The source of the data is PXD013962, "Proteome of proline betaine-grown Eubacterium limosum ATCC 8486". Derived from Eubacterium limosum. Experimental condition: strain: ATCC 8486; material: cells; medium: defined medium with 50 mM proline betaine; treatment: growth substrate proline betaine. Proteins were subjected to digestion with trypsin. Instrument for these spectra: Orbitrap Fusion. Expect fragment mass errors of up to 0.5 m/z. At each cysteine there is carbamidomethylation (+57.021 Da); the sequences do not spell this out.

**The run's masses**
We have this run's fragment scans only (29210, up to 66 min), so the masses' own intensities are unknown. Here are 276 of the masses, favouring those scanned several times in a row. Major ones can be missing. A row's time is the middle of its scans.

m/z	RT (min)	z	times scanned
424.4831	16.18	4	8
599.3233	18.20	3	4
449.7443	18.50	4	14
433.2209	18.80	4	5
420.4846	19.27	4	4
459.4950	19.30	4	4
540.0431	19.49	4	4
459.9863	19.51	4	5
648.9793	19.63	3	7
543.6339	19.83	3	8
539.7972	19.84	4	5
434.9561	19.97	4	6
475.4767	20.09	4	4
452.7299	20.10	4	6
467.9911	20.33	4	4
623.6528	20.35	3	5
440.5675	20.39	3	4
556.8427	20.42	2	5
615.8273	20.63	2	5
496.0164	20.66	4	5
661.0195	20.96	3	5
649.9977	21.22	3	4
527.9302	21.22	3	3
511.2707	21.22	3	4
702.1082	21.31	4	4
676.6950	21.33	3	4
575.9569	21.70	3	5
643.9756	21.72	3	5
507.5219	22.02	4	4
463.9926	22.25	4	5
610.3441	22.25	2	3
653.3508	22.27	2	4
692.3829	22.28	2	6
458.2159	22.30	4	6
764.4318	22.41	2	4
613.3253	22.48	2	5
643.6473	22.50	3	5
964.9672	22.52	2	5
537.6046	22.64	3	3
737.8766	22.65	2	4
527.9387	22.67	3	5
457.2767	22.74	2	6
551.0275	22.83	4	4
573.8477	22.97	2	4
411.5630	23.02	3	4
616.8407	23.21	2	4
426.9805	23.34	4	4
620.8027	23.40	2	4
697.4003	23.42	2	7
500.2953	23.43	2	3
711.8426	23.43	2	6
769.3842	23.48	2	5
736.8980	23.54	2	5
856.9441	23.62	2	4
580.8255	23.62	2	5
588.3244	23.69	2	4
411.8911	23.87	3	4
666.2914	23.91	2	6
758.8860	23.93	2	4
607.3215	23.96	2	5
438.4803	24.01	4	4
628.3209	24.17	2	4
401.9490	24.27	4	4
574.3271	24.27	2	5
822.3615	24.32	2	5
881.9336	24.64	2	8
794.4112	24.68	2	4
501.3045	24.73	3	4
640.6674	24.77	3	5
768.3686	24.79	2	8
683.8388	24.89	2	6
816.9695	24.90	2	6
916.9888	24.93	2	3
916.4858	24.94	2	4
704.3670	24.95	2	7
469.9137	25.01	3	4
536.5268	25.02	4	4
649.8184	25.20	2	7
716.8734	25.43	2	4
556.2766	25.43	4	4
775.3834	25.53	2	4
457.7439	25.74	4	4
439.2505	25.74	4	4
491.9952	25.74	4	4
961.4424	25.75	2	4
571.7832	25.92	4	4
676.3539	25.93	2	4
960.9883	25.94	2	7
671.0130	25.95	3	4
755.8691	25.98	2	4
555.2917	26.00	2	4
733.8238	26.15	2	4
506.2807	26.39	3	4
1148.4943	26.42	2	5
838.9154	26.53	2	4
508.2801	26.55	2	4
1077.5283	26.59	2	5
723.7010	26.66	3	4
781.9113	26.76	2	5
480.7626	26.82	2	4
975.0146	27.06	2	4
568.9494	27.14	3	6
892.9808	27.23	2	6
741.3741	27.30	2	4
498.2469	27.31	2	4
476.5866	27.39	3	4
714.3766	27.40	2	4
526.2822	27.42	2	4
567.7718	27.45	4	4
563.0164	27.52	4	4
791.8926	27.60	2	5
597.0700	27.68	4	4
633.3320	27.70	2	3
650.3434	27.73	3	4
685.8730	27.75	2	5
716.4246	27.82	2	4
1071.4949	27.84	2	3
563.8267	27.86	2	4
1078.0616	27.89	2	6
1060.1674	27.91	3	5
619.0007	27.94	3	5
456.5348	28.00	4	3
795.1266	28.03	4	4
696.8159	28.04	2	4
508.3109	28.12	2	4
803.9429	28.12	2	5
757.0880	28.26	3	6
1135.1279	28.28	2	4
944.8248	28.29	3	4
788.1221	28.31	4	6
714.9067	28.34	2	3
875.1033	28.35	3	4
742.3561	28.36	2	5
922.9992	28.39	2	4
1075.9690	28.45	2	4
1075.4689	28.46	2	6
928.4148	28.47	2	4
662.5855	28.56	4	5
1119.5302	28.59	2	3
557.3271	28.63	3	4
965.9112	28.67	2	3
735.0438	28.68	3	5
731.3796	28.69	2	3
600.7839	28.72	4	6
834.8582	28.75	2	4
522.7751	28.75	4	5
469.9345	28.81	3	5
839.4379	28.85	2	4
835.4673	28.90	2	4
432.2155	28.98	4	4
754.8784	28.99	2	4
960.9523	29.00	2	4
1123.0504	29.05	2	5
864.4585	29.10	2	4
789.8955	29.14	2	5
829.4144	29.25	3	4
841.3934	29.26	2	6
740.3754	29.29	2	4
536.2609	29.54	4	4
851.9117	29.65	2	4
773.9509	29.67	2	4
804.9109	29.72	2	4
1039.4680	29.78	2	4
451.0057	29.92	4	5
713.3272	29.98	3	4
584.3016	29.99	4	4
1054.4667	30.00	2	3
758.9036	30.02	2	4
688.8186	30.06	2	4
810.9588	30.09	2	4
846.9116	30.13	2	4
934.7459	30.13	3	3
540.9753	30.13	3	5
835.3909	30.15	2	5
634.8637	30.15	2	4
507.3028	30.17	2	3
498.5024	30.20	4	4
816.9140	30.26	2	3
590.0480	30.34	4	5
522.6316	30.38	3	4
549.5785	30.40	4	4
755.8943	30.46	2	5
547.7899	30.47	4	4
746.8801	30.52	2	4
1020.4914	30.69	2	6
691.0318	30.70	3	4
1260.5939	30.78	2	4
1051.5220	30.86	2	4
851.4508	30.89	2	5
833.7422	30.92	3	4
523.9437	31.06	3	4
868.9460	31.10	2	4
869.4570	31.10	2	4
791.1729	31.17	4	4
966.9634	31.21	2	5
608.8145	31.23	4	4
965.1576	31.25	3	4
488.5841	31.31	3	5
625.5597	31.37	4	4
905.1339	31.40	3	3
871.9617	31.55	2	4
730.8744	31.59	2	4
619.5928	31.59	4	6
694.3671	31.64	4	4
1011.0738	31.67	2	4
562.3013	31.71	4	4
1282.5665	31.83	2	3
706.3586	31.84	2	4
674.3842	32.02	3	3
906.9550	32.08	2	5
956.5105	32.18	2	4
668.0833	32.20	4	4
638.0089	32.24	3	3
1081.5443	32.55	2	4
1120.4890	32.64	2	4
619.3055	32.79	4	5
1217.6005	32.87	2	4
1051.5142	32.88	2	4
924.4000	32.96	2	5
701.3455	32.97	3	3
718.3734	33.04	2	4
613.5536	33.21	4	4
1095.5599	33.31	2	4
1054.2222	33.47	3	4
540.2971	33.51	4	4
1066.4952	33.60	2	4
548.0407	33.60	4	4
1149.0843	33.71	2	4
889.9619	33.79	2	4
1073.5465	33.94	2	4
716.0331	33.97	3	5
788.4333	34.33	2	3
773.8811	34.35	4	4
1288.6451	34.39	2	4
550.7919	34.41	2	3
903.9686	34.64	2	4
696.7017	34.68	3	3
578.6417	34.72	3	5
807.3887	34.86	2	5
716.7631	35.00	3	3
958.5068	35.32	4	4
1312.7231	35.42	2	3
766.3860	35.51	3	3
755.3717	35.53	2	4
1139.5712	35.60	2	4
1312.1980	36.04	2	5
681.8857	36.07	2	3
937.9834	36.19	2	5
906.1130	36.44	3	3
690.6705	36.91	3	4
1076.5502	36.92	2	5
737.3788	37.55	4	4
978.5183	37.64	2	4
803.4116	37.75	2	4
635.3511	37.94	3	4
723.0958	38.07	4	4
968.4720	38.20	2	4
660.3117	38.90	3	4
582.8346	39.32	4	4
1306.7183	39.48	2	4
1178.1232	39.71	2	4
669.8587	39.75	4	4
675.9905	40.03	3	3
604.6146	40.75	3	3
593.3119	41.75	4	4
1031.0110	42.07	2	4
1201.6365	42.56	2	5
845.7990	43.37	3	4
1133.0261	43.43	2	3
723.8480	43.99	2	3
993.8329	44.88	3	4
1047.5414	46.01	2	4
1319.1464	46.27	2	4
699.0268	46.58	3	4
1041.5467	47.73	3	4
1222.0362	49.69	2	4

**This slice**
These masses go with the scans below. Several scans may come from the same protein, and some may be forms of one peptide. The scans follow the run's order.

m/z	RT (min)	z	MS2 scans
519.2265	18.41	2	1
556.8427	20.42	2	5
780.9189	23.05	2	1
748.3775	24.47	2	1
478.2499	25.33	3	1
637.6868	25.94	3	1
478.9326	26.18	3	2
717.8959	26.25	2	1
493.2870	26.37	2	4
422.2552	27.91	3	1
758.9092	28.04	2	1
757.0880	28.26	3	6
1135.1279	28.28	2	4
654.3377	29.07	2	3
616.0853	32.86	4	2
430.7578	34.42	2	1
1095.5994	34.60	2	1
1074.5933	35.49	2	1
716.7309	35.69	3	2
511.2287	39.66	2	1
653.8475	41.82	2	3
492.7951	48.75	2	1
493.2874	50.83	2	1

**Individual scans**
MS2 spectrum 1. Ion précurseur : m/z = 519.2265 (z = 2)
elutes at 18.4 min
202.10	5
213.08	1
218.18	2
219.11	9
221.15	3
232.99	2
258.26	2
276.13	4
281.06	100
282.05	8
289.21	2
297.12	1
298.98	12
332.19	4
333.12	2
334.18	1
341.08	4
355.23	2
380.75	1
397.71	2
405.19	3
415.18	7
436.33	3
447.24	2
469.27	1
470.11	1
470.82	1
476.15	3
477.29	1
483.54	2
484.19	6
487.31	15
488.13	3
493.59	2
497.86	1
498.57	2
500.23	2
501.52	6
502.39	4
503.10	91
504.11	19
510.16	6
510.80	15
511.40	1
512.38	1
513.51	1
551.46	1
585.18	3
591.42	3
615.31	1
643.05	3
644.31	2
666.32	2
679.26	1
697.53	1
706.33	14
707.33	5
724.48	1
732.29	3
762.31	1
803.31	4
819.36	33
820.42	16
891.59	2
Assignment: AM[Oxidation]IDDAEEK
Confidence in the match: 99%
Protein: Cysteine synthase (B2M23_08270, A0AAC9QTX2)
Peak labels: {"819.36": "y7", "820.42": "y7 isotope", "706.33": "y6", "219.11": "b2", "202.10": "b2-NH3", "707.33": "y6 isotope", "332.19": "b3", "276.13": "y2", "405.19": "y3", "591.42": "y5"}

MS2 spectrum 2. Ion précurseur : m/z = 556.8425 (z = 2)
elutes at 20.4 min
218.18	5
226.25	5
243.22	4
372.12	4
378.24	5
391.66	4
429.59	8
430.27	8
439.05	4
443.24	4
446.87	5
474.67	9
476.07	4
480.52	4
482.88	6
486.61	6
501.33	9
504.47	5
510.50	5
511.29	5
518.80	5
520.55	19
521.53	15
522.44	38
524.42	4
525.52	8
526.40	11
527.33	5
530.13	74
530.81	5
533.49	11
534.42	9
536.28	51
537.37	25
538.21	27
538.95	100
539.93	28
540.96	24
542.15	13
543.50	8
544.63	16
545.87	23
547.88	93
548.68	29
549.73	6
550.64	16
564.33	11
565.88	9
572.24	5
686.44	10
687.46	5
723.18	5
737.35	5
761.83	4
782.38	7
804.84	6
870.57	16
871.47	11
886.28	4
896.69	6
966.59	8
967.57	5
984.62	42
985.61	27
Assignment: KNALNAAVLAK
Confidence in the match: 99%
Protein: Cysteine synthase (B2M23_08270, A0AAC9QTX2)
Peak labels: {"547.88": "parent-H2O++", "984.62": "y10", "985.61": "y10 isotope", "870.57": "y9", "871.47": "y9 isotope", "686.44": "y7", "501.33": "y5", "966.59": "b10", "430.27": "y4", "218.18": "y2", "687.46": "y7 isotope", "226.25": "b2-NH3", "243.22": "b2", "524.42": "b5-NH3"}

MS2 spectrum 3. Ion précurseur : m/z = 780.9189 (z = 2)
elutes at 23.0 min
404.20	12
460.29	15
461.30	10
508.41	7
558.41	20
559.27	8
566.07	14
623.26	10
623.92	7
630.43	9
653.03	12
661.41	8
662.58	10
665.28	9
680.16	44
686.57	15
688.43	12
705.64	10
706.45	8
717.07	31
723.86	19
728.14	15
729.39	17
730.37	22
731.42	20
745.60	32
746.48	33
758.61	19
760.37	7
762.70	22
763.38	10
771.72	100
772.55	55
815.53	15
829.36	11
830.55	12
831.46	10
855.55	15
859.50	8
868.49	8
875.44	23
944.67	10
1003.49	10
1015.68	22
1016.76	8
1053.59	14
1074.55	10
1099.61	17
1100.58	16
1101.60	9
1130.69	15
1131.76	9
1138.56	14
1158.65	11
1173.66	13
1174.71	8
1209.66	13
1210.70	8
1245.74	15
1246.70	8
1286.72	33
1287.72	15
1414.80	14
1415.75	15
Assignment: AMIDDAEEKGLLKK
Confidence in the match: 99%
Protein: Cysteine synthase (B2M23_08270, A0AAC9QTX2)
Peak labels: {"771.72": "parent-H2O++", "680.16": "y12++", "746.48": "b7", "1286.72": "b12", "745.60": "y13++", "875.44": "b8", "1015.68": "y9", "558.41": "y5", "686.57": "y6", "1415.75": "b13 isotope", "1245.74": "y11", "1130.69": "y10", "1287.72": "b12 isotope", "815.53": "y7", "566.07": "y10++", "1414.80": "b13", "1173.66": "b11", "1003.49": "b9", "944.67": "y8", "1131.76": "y10 isotope", "1016.76": "y9 isotope", "1174.71": "b11 isotope", "1246.70": "y11 isotope", "559.27": "y5 isotope", "508.41": "y9++"}

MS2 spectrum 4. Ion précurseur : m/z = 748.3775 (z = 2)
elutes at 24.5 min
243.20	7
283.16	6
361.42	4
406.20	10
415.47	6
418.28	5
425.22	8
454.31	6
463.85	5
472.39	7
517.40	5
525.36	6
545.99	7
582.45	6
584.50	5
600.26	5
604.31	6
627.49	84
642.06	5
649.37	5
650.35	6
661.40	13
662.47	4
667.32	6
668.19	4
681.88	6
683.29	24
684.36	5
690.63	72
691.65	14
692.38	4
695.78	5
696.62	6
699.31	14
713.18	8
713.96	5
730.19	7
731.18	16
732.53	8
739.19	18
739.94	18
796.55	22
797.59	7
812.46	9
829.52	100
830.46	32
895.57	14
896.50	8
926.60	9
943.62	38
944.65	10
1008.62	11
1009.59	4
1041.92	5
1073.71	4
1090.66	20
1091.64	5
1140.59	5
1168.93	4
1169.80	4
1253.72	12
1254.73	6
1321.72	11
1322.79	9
Assignment: LEYFNPAGSVKDR
Confidence in the match: 99%
Protein: Cysteine synthase (B2M23_08270, A0AAC9QTX2)
Peak labels: {"829.52": "y8", "627.49": "y11++", "943.62": "y9", "830.46": "y8 isotope", "1090.66": "y10", "661.40": "y6", "1253.72": "y11", "1321.72": "b12", "406.20": "b3", "944.65": "y9 isotope", "812.46": "y8-NH3", "926.60": "y9-NH3", "1322.79": "b12 isotope", "732.53": "y7", "243.20": "b2", "472.39": "y9++", "545.99": "y10++", "1254.73": "y11 isotope", "667.32": "b5", "650.35": "b5-NH3", "415.47": "y8++", "525.36": "a4", "1091.64": "y10 isotope", "517.40": "y4", "418.28": "y3", "649.37": "b5-H2O", "662.47": "y6 isotope", "1073.71": "y10-NH3"}

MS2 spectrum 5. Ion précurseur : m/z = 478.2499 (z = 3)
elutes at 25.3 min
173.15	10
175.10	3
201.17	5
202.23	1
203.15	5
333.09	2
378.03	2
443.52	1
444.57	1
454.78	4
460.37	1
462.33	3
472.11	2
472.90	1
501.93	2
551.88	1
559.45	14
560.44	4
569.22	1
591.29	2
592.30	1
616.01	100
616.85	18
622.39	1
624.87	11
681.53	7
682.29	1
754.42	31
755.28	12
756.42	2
Assignment: AMIDDAEEKGLLK
Confidence in the match: 99%
Protein: Cysteine synthase (B2M23_08270, A0AAC9QTX2)
Peak labels: {"616.01": "y11++", "559.45": "y10++", "681.53": "y12++", "203.15": "b2", "454.78": "y12+++", "175.10": "a2"}

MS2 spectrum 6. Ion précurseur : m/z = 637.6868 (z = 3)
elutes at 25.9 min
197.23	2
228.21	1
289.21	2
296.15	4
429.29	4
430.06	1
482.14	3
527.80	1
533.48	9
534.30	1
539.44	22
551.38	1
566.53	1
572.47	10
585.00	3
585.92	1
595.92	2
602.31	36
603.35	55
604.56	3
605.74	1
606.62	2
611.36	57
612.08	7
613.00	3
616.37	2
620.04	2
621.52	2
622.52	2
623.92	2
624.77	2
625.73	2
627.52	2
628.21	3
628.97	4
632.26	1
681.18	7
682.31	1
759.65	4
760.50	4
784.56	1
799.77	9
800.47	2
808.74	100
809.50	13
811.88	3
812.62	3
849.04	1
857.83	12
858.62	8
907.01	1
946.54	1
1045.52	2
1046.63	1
Assignment: VPVPGTPLGVHPQITENR
Confidence in the match: 90%
Protein: Radical SAM protein (B2M23_13080, A0AAC9QVB3)
Peak labels: {"808.74": "y15++", "539.44": "y15+++", "857.83": "y16++ or y7", "572.47": "y16+++", "533.48": "b6-H2O or y15-H2O+++", "799.77": "y15-H2O++", "681.18": "y12++", "296.15": "b3", "760.50": "y6", "429.29": "y7++", "811.88": "b16++", "289.21": "y2", "197.23": "b2"}

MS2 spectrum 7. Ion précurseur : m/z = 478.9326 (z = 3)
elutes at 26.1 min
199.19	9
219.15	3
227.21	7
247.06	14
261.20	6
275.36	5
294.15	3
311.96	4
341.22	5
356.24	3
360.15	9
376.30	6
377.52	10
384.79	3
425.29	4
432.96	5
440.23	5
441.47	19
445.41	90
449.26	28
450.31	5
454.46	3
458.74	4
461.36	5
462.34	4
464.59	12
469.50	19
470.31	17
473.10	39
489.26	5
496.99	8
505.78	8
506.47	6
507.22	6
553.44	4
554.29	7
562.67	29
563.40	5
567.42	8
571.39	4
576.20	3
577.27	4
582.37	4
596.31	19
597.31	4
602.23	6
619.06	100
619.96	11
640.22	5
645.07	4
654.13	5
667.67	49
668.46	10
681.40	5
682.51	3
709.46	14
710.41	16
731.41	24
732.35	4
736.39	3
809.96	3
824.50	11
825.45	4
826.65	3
Assignment: TPLLELSNYEKK
Confidence in the match: 99%
Protein: Cysteine synthase (B2M23_08270, A0AAC9QTX2)
Peak labels: {"619.06": "y10++", "445.41": "y11+++", "667.67": "y11++", "473.10": "parent-H2O+++", "562.67": "y9++", "441.47": "y7++", "199.19": "b2", "496.99": "y8-H2O++", "505.78": "y8++", "567.42": "y4", "275.36": "y2", "681.40": "y5", "425.29": "b4", "645.07": "b11++", "384.79": "y6++"}

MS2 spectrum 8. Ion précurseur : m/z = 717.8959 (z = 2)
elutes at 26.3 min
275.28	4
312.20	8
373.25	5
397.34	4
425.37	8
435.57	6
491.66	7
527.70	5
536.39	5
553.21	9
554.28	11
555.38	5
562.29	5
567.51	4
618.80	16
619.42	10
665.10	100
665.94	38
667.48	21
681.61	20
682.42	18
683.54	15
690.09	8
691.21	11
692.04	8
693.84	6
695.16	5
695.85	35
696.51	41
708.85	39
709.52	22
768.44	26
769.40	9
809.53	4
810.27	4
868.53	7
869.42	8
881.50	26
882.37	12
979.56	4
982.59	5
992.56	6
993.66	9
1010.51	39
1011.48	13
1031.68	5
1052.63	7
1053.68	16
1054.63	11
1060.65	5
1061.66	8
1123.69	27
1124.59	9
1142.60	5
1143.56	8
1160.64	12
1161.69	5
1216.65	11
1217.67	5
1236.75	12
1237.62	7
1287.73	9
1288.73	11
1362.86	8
Same neutral mass as scan 7, at another charge and at about the same time. Shared peaks include scan 7's b4, y2, y4, y9++ and y10++.
Assignment: TPLLELSNYEKK
Confidence in the match: 99%
Protein: Cysteine synthase (B2M23_08270, A0AAC9QTX2)
Peak labels: {"708.85": "parent-H2O++", "1010.51": "y8", "1123.69": "y9", "881.50": "y7", "768.44": "y6", "667.48": "b6", "618.80": "y10++", "1011.48": "y8 isotope", "882.37": "y7 isotope", "1236.75": "y10", "1160.64": "b10", "554.28": "b5", "1288.73": "b11", "769.40": "y6 isotope", "1124.59": "y9 isotope", "312.20": "b3", "425.37": "b4", "1143.56": "b10-NH3", "1237.62": "y10 isotope", "868.53": "b8", "992.56": "y8-H2O", "1031.68": "b9", "562.29": "y9++", "1161.69": "b10 isotope", "555.38": "b5 isotope", "536.39": "b5-H2O", "1142.60": "b10-H2O", "567.51": "y4", "275.28": "y2", "397.34": "a4"}

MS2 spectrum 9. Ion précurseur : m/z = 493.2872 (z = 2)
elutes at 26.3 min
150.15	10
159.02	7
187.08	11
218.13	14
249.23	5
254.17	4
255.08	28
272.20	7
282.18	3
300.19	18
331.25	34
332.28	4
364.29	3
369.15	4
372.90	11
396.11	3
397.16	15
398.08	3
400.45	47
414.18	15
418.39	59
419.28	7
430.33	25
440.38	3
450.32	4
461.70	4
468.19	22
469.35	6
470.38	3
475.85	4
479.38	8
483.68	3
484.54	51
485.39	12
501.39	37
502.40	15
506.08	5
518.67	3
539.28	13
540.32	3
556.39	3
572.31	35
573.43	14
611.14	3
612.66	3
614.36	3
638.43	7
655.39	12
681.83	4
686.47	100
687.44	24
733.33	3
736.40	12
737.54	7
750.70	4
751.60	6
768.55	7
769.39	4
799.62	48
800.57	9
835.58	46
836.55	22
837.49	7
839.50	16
Against scan 2, the neutral mass is about 127.11 Da lighter. Recurring here: that scan's y2, y4, y5 and y7. Moved by the same mass: scan 2's b10 to 839.50 (b9 here).
Assignment: N[Deamidated]ALNAAVLAK
Confidence in the match: 95%
Protein: Cysteine synthase (B2M23_08270, A0AAC9QTX2)
Peak labels: {"686.47": "y7", "484.54": "parent-H2O++", "799.62": "y8", "400.45": "y8++", "501.39": "y5", "572.31": "y6", "331.25": "y3", "430.33": "y4", "687.44": "y7 isotope", "468.19": "b5-NH3", "300.19": "b3", "839.50": "b9", "397.16": "b4-NH3", "502.40": "y5 isotope", "414.18": "b4", "573.43": "y6 isotope", "218.13": "y2", "539.28": "b6-NH3", "655.39": "b7", "187.08": "b2", "800.57": "y8 isotope", "638.43": "b7-NH3", "768.55": "b8", "272.20": "a3", "159.02": "a2", "469.35": "b5-NH3 isotope", "769.39": "b8 isotope", "398.08": "b4-NH3 isotope", "556.39": "b6", "282.18": "b3-H2O", "540.32": "b6-NH3 isotope"}

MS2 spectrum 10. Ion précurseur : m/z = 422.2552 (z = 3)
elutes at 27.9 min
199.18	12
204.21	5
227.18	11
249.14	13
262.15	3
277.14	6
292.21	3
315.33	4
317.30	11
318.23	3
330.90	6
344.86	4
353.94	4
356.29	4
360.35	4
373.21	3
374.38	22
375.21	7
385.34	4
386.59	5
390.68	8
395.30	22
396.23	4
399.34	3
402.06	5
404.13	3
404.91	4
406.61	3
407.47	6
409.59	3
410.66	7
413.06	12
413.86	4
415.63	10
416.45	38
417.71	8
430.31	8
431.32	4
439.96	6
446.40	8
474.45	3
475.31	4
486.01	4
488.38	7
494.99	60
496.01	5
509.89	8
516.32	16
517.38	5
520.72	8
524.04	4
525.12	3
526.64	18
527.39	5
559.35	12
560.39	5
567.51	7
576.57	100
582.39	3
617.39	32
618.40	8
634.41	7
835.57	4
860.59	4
Assignment: IYKSLTELIGK
Confidence in the match: 99%
Protein: Cysteine synthase (B2M23_08270, A0AAC9QTX2)
Peak labels: {"576.57": "y10++", "494.99": "y9++", "416.45": "parent-H2O+++", "249.14": "a2", "559.35": "y5", "317.30": "y3", "430.31": "y4", "277.14": "b2", "560.39": "y5 isotope", "204.21": "y2", "860.59": "y8", "835.57": "b7"}

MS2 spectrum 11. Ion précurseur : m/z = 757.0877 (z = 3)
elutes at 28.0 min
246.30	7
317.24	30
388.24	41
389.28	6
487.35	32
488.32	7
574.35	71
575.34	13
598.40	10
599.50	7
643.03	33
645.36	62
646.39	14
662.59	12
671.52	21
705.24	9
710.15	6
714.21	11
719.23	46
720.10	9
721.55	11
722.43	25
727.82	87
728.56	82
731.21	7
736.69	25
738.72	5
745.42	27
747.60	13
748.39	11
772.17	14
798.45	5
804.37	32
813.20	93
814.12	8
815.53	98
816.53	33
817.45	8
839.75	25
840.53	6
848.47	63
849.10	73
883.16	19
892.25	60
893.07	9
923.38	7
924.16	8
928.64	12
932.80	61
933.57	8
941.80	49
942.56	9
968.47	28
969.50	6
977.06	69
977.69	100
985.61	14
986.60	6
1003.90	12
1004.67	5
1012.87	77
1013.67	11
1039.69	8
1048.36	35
Assignment: KGSVIIEPTSGNTGIGLASVAAAR
Confidence in the match: 99%
Protein: Cysteine synthase (B2M23_08270, A0AAC9QTX2)
Peak labels: {"815.53": "y9", "813.20": "b17++", "727.82": "b15++", "1012.87": "b22++", "574.35": "y6", "977.06": "b21++", "848.47": "b18++", "645.36": "y7", "892.25": "b19++", "941.80": "b20++", "388.24": "y4", "1048.36": "b23++", "643.03": "b13++", "816.53": "y9 isotope", "487.35": "y5", "317.24": "y3", "839.75": "b18-H2O++", "671.52": "b14++", "883.16": "b19-H2O++", "646.39": "y7 isotope", "772.17": "y17++", "985.61": "y11", "575.34": "y6 isotope", "747.60": "b16-H2O++", "928.64": "y10", "662.59": "b14-H2O++", "598.40": "b6", "246.30": "y2", "488.32": "y5 isotope", "986.60": "y11 isotope", "389.28": "y4 isotope", "798.45": "y9-NH3"}

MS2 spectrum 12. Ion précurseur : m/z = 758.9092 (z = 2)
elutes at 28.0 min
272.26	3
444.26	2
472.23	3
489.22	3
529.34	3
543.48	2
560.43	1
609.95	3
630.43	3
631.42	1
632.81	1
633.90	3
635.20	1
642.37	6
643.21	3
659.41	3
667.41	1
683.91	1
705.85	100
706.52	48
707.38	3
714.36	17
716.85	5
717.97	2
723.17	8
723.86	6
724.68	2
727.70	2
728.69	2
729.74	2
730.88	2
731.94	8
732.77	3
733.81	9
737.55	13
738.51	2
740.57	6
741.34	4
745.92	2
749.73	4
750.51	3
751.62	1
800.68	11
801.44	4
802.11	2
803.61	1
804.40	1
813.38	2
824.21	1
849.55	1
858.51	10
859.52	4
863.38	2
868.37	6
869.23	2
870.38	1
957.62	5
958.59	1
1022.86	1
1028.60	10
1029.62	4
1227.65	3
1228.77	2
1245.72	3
Assignment: FGANVAVVETGSIPR
Confidence in the match: 99%
Protein: Radical SAM protein (B2M23_13080, A0AAC9QVB3)
Peak labels: {"858.51": "y8", "1028.60": "y10", "740.57": "b8-H2O", "642.37": "b7-NH3", "957.62": "y9", "1029.62": "y10 isotope", "1227.65": "b13-H2O", "643.21": "b7-NH3 isotope", "272.26": "y2", "489.22": "b5", "630.43": "y6", "529.34": "y5", "659.41": "b7", "1245.72": "b13", "958.59": "y9 isotope", "631.42": "y6 isotope"}

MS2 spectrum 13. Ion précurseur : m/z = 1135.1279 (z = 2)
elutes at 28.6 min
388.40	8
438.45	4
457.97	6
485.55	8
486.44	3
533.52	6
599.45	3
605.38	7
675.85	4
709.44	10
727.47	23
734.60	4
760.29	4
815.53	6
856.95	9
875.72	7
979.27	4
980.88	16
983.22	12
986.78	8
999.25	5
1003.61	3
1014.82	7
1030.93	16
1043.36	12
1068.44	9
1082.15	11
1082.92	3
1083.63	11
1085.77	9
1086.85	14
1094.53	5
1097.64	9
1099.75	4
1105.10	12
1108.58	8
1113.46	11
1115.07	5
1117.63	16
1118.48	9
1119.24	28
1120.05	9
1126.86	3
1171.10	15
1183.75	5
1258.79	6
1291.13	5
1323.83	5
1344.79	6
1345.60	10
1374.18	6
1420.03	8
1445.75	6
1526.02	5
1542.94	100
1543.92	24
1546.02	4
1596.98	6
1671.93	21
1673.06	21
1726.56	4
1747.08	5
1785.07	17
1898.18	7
Assignment: KGSVIIEPTSGNTGIGLASVAAAR
Confidence in the match: 90%
Protein: Cysteine synthase (B2M23_08270, A0AAC9QTX2)
Peak labels: {"1542.94": "y17", "1543.92": "y17 isotope", "727.47": "b7", "1673.06": "y18 isotope", "1671.93": "y18", "1785.07": "y19", "1086.85": "y12", "709.44": "b7-H2O", "388.40": "y4", "485.55": "b5", "1898.18": "y20", "815.53": "y9", "1445.75": "y16", "1596.98": "a17", "1344.79": "y15", "1526.02": "y17-NH3", "1323.83": "b14-H2O", "999.25": "y21++", "486.44": "b5 isotope"}

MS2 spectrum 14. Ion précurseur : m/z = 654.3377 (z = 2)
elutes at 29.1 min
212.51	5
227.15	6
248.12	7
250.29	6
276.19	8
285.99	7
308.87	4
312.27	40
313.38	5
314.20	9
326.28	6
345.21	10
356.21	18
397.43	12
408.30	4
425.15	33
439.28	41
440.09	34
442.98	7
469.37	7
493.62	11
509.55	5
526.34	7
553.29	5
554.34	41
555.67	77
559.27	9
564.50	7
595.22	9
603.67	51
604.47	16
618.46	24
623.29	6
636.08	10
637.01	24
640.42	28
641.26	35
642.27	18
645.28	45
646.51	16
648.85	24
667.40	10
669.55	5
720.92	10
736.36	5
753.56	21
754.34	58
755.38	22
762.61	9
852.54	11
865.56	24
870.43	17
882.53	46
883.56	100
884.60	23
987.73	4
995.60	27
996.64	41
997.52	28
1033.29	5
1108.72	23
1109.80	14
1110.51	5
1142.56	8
Assignment: TPLLELSN[Deamidated]YEK
Confidence in the match: 40%
Competing matches: something else (confidence 60%)
Protein: Cysteine synthase (B2M23_08270, A0AAC9QTX2), if the peptide is right
Peak labels: {"883.56": "y7", "555.67": "y9++", "754.34": "y6", "603.67": "y10++", "645.28": "parent-H2O++", "439.28": "y3", "554.34": "y4 or b5", "996.64": "y8", "312.27": "b3", "641.26": "y5", "425.15": "b4", "997.52": "y8 isotope", "884.60": "y7 isotope", "755.38": "y6 isotope", "642.27": "y5 isotope", "397.43": "a4", "852.54": "b8-NH3", "667.40": "b6", "276.19": "y2", "526.34": "a5", "623.29": "y5-H2O", "408.30": "b4-NH3"}

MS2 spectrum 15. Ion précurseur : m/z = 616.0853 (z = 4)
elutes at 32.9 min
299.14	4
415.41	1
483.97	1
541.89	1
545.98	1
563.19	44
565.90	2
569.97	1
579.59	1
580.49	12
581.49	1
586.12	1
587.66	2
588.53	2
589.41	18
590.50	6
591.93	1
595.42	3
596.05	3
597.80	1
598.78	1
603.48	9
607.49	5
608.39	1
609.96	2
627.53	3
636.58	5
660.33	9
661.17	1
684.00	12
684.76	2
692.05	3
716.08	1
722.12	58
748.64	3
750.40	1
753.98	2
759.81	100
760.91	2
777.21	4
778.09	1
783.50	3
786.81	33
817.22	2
Assignment: NALNAAVLAKLEYFNPAGSVKDR
Confidence in the match: 99%
Protein: Cysteine synthase (B2M23_08270, A0AAC9QTX2)
Peak labels: {"759.81": "b14++ or y21+++", "722.12": "y20+++", "684.00": "y19+++", "660.33": "y18+++", "603.48": "y16+++", "299.14": "b3", "627.53": "y11++", "692.05": "y12++", "748.64": "y13++"}

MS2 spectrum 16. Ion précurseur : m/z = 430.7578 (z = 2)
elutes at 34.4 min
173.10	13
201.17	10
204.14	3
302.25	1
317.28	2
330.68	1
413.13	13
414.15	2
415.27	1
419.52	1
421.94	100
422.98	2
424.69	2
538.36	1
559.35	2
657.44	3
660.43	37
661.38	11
Compared with scan 10, the neutral mass is about 404.24 Da lighter. The peaks in common include that scan's y2, y3 and y5.
Assignment: SLTELIGK
Confidence in the match: 99%
Protein: Cysteine synthase (B2M23_08270, A0AAC9QTX2)
Peak labels: {"421.94": "parent-H2O++", "660.43": "y6", "413.13": "b4-H2O", "173.10": "a2", "661.38": "y6 isotope", "201.17": "b2", "657.44": "b6", "204.14": "y2", "559.35": "y5", "414.15": "b4-H2O isotope", "317.28": "y3", "302.25": "b3"}

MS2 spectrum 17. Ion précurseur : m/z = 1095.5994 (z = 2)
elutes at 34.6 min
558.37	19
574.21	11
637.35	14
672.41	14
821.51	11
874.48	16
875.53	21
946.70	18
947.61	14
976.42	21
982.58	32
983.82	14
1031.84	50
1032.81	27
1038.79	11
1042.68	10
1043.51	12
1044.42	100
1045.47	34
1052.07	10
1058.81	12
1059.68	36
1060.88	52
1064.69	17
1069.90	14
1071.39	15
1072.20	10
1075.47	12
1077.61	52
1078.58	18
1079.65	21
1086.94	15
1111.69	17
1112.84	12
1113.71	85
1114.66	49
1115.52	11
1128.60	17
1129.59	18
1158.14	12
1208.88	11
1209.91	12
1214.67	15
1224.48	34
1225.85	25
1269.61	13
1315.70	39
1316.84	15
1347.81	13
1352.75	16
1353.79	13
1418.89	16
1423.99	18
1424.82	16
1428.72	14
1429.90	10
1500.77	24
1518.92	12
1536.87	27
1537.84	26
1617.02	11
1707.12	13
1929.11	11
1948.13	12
Assignment: NALNAAVLAKLEYFNPAGSVK
Confidence in the match: 99%
Protein: Cysteine synthase (B2M23_08270, A0AAC9QTX2)
Peak labels: {"1224.48": "y11", "982.58": "y9", "1536.87": "y14", "1537.84": "y14 isotope", "1500.77": "b14-H2O", "1079.65": "b11", "558.37": "y6", "946.70": "y18++", "1423.99": "y13", "1111.69": "y10", "1424.82": "y13 isotope", "1352.75": "y12", "1086.94": "parent-H2O++", "672.41": "y7", "637.35": "b7-NH3", "1707.12": "y16", "1518.92": "b14", "1112.84": "y10 isotope", "1038.79": "y20++", "821.51": "b9-NH3", "1208.88": "b12"}

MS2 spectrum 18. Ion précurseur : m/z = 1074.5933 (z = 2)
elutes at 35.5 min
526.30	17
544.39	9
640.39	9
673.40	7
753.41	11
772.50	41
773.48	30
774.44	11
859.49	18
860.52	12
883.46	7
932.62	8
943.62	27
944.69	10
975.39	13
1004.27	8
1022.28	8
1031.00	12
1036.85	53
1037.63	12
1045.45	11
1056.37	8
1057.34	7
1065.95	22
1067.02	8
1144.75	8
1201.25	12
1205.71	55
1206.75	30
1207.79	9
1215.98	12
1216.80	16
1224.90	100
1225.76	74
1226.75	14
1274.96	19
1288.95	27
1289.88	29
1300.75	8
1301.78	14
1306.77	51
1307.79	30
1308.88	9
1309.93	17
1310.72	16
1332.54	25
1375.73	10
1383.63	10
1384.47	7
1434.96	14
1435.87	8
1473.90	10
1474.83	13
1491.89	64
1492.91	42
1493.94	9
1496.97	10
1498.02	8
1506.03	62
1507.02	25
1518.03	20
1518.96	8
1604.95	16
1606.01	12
Assignment: SLTELIGKTPLLELSNYEK
Confidence in the match: 99%
Protein: Cysteine synthase (B2M23_08270, A0AAC9QTX2)
Peak labels: {"1491.89": "y13", "1205.71": "y10", "1306.77": "y11", "1492.91": "y13 isotope", "1307.79": "y11 isotope", "1206.75": "y10 isotope", "943.62": "b9", "1065.95": "parent-H2O++", "859.49": "y15++", "526.30": "b5-H2O", "1604.95": "y14", "1434.96": "y12", "1474.83": "y13-NH3", "1606.01": "y14 isotope", "753.41": "y6", "944.69": "b9 isotope", "1473.90": "y13-H2O", "640.39": "y5", "544.39": "b5", "1435.87": "y12 isotope", "1022.28": "y18-H2O++"}

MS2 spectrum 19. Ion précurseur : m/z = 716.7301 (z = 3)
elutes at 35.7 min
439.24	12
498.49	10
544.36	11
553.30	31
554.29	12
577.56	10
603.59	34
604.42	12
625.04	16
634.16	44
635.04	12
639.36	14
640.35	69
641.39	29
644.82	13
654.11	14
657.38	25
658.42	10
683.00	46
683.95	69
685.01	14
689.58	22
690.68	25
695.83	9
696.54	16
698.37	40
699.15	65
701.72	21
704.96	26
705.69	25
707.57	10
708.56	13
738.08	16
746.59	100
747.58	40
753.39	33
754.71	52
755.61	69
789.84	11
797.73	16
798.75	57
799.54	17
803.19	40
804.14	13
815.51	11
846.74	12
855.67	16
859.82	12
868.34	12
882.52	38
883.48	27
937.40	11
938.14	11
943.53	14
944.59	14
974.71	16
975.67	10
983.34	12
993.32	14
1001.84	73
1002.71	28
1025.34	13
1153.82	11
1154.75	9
The same neutral mass as scan 18, at another charge and at about the same time. Recurring here: that scan's b5, b9, y5, y6 and y15++.
Assignment: SLTELIGKTPLLELSNYEK
Confidence in the match: 99%
Protein: Cysteine synthase (B2M23_08270, A0AAC9QTX2)
Peak labels: {"746.59": "y13++", "1001.84": "b18++", "640.35": "y5", "798.75": "b15++", "634.16": "b12++", "803.19": "y14++", "698.37": "b13++", "882.52": "y7", "603.59": "y10++", "753.39": "y6", "553.30": "y4", "641.39": "y5 isotope", "883.48": "y7 isotope", "657.38": "b6", "689.58": "b13-H2O++", "974.71": "y17++", "625.04": "b12-H2O++", "855.67": "b16++", "654.11": "y11++", "639.36": "b6-H2O", "943.53": "b9", "554.29": "y4 isotope", "439.24": "y3", "859.82": "y15++", "544.36": "b5", "658.42": "b6 isotope", "577.56": "b11++"}

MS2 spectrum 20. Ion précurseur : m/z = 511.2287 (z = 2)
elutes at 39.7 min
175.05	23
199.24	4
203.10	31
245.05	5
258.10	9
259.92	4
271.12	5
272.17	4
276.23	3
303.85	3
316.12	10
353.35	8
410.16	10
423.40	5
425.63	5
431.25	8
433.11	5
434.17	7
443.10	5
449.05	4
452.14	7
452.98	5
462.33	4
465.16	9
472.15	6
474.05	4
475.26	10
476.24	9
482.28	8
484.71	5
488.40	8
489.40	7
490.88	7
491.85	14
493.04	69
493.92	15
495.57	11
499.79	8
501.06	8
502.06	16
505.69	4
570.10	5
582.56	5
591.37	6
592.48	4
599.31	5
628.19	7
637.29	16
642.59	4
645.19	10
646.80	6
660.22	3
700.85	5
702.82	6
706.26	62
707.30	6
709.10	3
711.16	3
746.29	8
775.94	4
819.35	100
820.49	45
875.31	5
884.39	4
Against scan 1, the neutral mass is about 16.00 Da lighter. The peaks in common include that scan's y2, y6 and y7. Shifted by that mass: scan 1's b2 to 203.10, b3 to 316.12.
Assignment: AMIDDAEEK
Confidence in the match: 99%
Protein: Cysteine synthase (B2M23_08270, A0AAC9QTX2)
Peak labels: {"819.35": "y7", "706.26": "y6", "820.49": "y7 isotope", "203.10": "b2", "175.05": "a2", "502.06": "parent-H2O++", "410.16": "y7++", "316.12": "b3", "258.10": "y2-H2O", "476.24": "y4", "431.25": "b4", "746.29": "b7", "707.30": "y6 isotope", "599.31": "b6-H2O", "875.31": "b8", "276.23": "y2"}

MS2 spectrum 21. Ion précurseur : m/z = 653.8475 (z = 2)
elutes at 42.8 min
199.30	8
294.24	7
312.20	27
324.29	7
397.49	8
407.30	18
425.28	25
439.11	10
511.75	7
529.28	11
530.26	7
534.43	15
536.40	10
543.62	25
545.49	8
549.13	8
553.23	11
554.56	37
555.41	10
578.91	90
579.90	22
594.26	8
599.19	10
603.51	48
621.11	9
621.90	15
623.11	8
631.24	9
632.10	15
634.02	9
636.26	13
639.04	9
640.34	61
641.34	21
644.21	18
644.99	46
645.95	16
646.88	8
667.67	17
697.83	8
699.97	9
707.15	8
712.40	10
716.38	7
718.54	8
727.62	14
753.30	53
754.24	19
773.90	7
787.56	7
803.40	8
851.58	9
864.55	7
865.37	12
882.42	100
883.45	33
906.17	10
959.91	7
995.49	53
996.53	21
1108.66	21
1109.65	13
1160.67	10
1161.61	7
Compared with scan 7, the neutral mass is about 128.10 Da lighter. The peaks in common include scan 7's b2 and b4. Moved by the same mass, divided by the ion's charge: that scan's y4 to 439.11 (y3 here), y5 to 553.23 (y4 here), y11++ to 603.51 (y10++ here).
Assignment: TPLLELSNYEK
Confidence in the match: 99%
Protein: Cysteine synthase (B2M23_08270, A0AAC9QTX2)
Peak labels: {"882.42": "y7", "640.34": "y5", "753.30": "y6", "995.49": "y8", "603.51": "y10++", "644.99": "parent-H2O++", "554.56": "b5 or y9++", "883.45": "y7 isotope", "312.20": "b3", "425.28": "b4", "996.53": "y8 isotope", "641.34": "y5 isotope", "1108.66": "y9", "754.24": "y6 isotope", "407.30": "b4-H2O", "1109.65": "y9 isotope", "865.37": "y7-NH3", "553.23": "y4", "536.40": "b5-H2O", "1160.67": "b10", "439.11": "y3", "851.58": "b8-NH3", "397.49": "a4", "199.30": "b2", "294.24": "b3-H2O", "864.55": "y7-H2O", "1161.61": "b10 isotope"}

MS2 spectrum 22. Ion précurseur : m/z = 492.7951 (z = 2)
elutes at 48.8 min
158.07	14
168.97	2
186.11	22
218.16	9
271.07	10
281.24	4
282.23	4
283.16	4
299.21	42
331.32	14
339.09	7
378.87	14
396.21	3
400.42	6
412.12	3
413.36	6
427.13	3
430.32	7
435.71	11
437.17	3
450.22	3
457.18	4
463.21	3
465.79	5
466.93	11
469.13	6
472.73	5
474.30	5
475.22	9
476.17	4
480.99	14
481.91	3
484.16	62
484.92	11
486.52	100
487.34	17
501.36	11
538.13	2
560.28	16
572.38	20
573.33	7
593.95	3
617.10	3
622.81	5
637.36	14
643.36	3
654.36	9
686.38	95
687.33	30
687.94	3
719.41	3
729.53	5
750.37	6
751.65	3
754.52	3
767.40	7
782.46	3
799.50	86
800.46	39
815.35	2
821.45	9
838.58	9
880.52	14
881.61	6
Relative to scan 9, this peptide measures about 0.98 Da lighter. The peaks in common include that scan's y2, y3, y4, y5, y6, y7 and y8.
Assignment: NALNAAVLAK
Confidence in the match: 99%
Protein: Cysteine synthase (B2M23_08270, A0AAC9QTX2)
Peak labels: {"686.38": "y7", "799.50": "y8", "299.21": "b3", "800.46": "y8 isotope", "687.33": "y7 isotope", "186.11": "b2", "572.38": "y6", "331.32": "y3", "158.07": "a2", "637.36": "b7-NH3", "501.36": "y5", "435.71": "y9++", "271.07": "a3", "218.16": "y2", "838.58": "b9", "821.45": "b9-NH3", "654.36": "b7", "767.40": "b8", "430.32": "y4", "573.33": "y6 isotope", "750.37": "b8-NH3", "281.24": "b3-H2O", "782.46": "y8-NH3", "396.21": "b4-NH3"}

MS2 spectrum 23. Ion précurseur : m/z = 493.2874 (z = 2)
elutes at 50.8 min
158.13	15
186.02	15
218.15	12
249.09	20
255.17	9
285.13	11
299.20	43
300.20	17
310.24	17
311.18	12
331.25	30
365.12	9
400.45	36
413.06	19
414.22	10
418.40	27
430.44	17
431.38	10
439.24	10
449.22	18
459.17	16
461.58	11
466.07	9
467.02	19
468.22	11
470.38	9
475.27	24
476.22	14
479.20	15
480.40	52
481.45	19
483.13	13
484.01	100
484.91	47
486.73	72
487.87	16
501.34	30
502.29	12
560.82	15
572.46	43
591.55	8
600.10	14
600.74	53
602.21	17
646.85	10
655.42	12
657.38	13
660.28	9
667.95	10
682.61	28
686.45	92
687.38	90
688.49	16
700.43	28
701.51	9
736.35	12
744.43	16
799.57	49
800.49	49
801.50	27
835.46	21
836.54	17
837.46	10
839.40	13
Same precursor as scan 9, but 25 min later. A modification may sit on another residue here, which would move the fragments between the two sites. Recurring here: scan 9's b4, b7, b9, y2, y3, y4, y5 and y6.
Assignment: NALN[Deamidated]AAVLAK
Confidence in the match: 70%
Competing matches: N[Deamidated]ALNAAVLAK (confidence 25%)
Protein: Cysteine synthase (B2M23_08270, A0AAC9QTX2)
Peak labels under the best match: {"484.01": "parent-H2O++", "687.38": "y7", "800.49": "y8", "299.20": "b3", "572.46": "y6", "331.25": "y3", "501.34": "y5", "801.50": "y8 isotope", "430.44": "y4", "688.49": "y7 isotope", "186.02": "b2", "158.13": "a2", "839.40": "b9", "218.15": "y2", "655.42": "b7", "502.29": "y5 isotope", "414.22": "b4"}

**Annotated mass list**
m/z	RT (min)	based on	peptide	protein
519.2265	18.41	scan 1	AM[Oxidation]IDDAEEK	Cysteine synthase (A0AAC9QTX2)
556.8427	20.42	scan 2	KNALNAAVLAK	Cysteine synthase (A0AAC9QTX2)
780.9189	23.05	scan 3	AMIDDAEEKGLLKK	Cysteine synthase (A0AAC9QTX2)
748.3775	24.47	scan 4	LEYFNPAGSVKDR	Cysteine synthase (A0AAC9QTX2)
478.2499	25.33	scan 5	AMIDDAEEKGLLK	Cysteine synthase (A0AAC9QTX2)
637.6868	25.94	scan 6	VPVPGTPLGVHPQITENR	Radical SAM protein (A0AAC9QVB3)
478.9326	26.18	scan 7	TPLLELSNYEKK	Cysteine synthase (A0AAC9QTX2)
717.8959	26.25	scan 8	TPLLELSNYEKK	Cysteine synthase (A0AAC9QTX2)
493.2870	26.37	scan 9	N[Deamidated]ALNAAVLAK	Cysteine synthase (A0AAC9QTX2)
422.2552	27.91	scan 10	IYKSLTELIGK	Cysteine synthase (A0AAC9QTX2)
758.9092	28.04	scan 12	FGANVAVVETGSIPR	Radical SAM protein (A0AAC9QVB3)
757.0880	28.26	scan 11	KGSVIIEPTSGNTGIGLASVAAAR	Cysteine synthase (A0AAC9QTX2)
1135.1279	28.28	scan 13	KGSVIIEPTSGNTGIGLASVAAAR	Cysteine synthase (A0AAC9QTX2)
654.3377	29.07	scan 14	TPLLELSN[Deamidated]YEK (only a guess)	Cysteine synthase (A0AAC9QTX2), if the peptide is right
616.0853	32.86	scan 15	NALNAAVLAKLEYFNPAGSVKDR	Cysteine synthase (A0AAC9QTX2)
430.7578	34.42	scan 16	SLTELIGK	Cysteine synthase (A0AAC9QTX2)
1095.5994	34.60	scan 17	NALNAAVLAKLEYFNPAGSVK	Cysteine synthase (A0AAC9QTX2)
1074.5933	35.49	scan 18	SLTELIGKTPLLELSNYEK	Cysteine synthase (A0AAC9QTX2)
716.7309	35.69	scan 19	SLTELIGKTPLLELSNYEK	Cysteine synthase (A0AAC9QTX2)
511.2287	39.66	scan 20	AMIDDAEEK	Cysteine synthase (A0AAC9QTX2)
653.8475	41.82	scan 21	TPLLELSNYEK	Cysteine synthase (A0AAC9QTX2)
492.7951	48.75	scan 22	NALNAAVLAK	Cysteine synthase (A0AAC9QTX2)
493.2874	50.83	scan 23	NALN[Deamidated]AAVLAK (site uncertain)	Cysteine synthase (A0AAC9QTX2)

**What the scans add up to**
- Scans 1, 2, 3, 4, 5, 7, 8, 9, 10, 11, 13, 15, 16, 17, 18, 19, 20, 21, 22 and 23: 14 peptides of Cysteine synthase (B2M23_08270, A0AAC9QTX2). These scans cover residues 4-49 and 53-89 of its 310 residues. Scan 14 may belong here too.
- Scans 6 and 12: 2 peptides of Radical SAM protein (B2M23_13080, A0AAC9QVB3). These scans cover residues 241-258 and 289-303 of its 339 residues.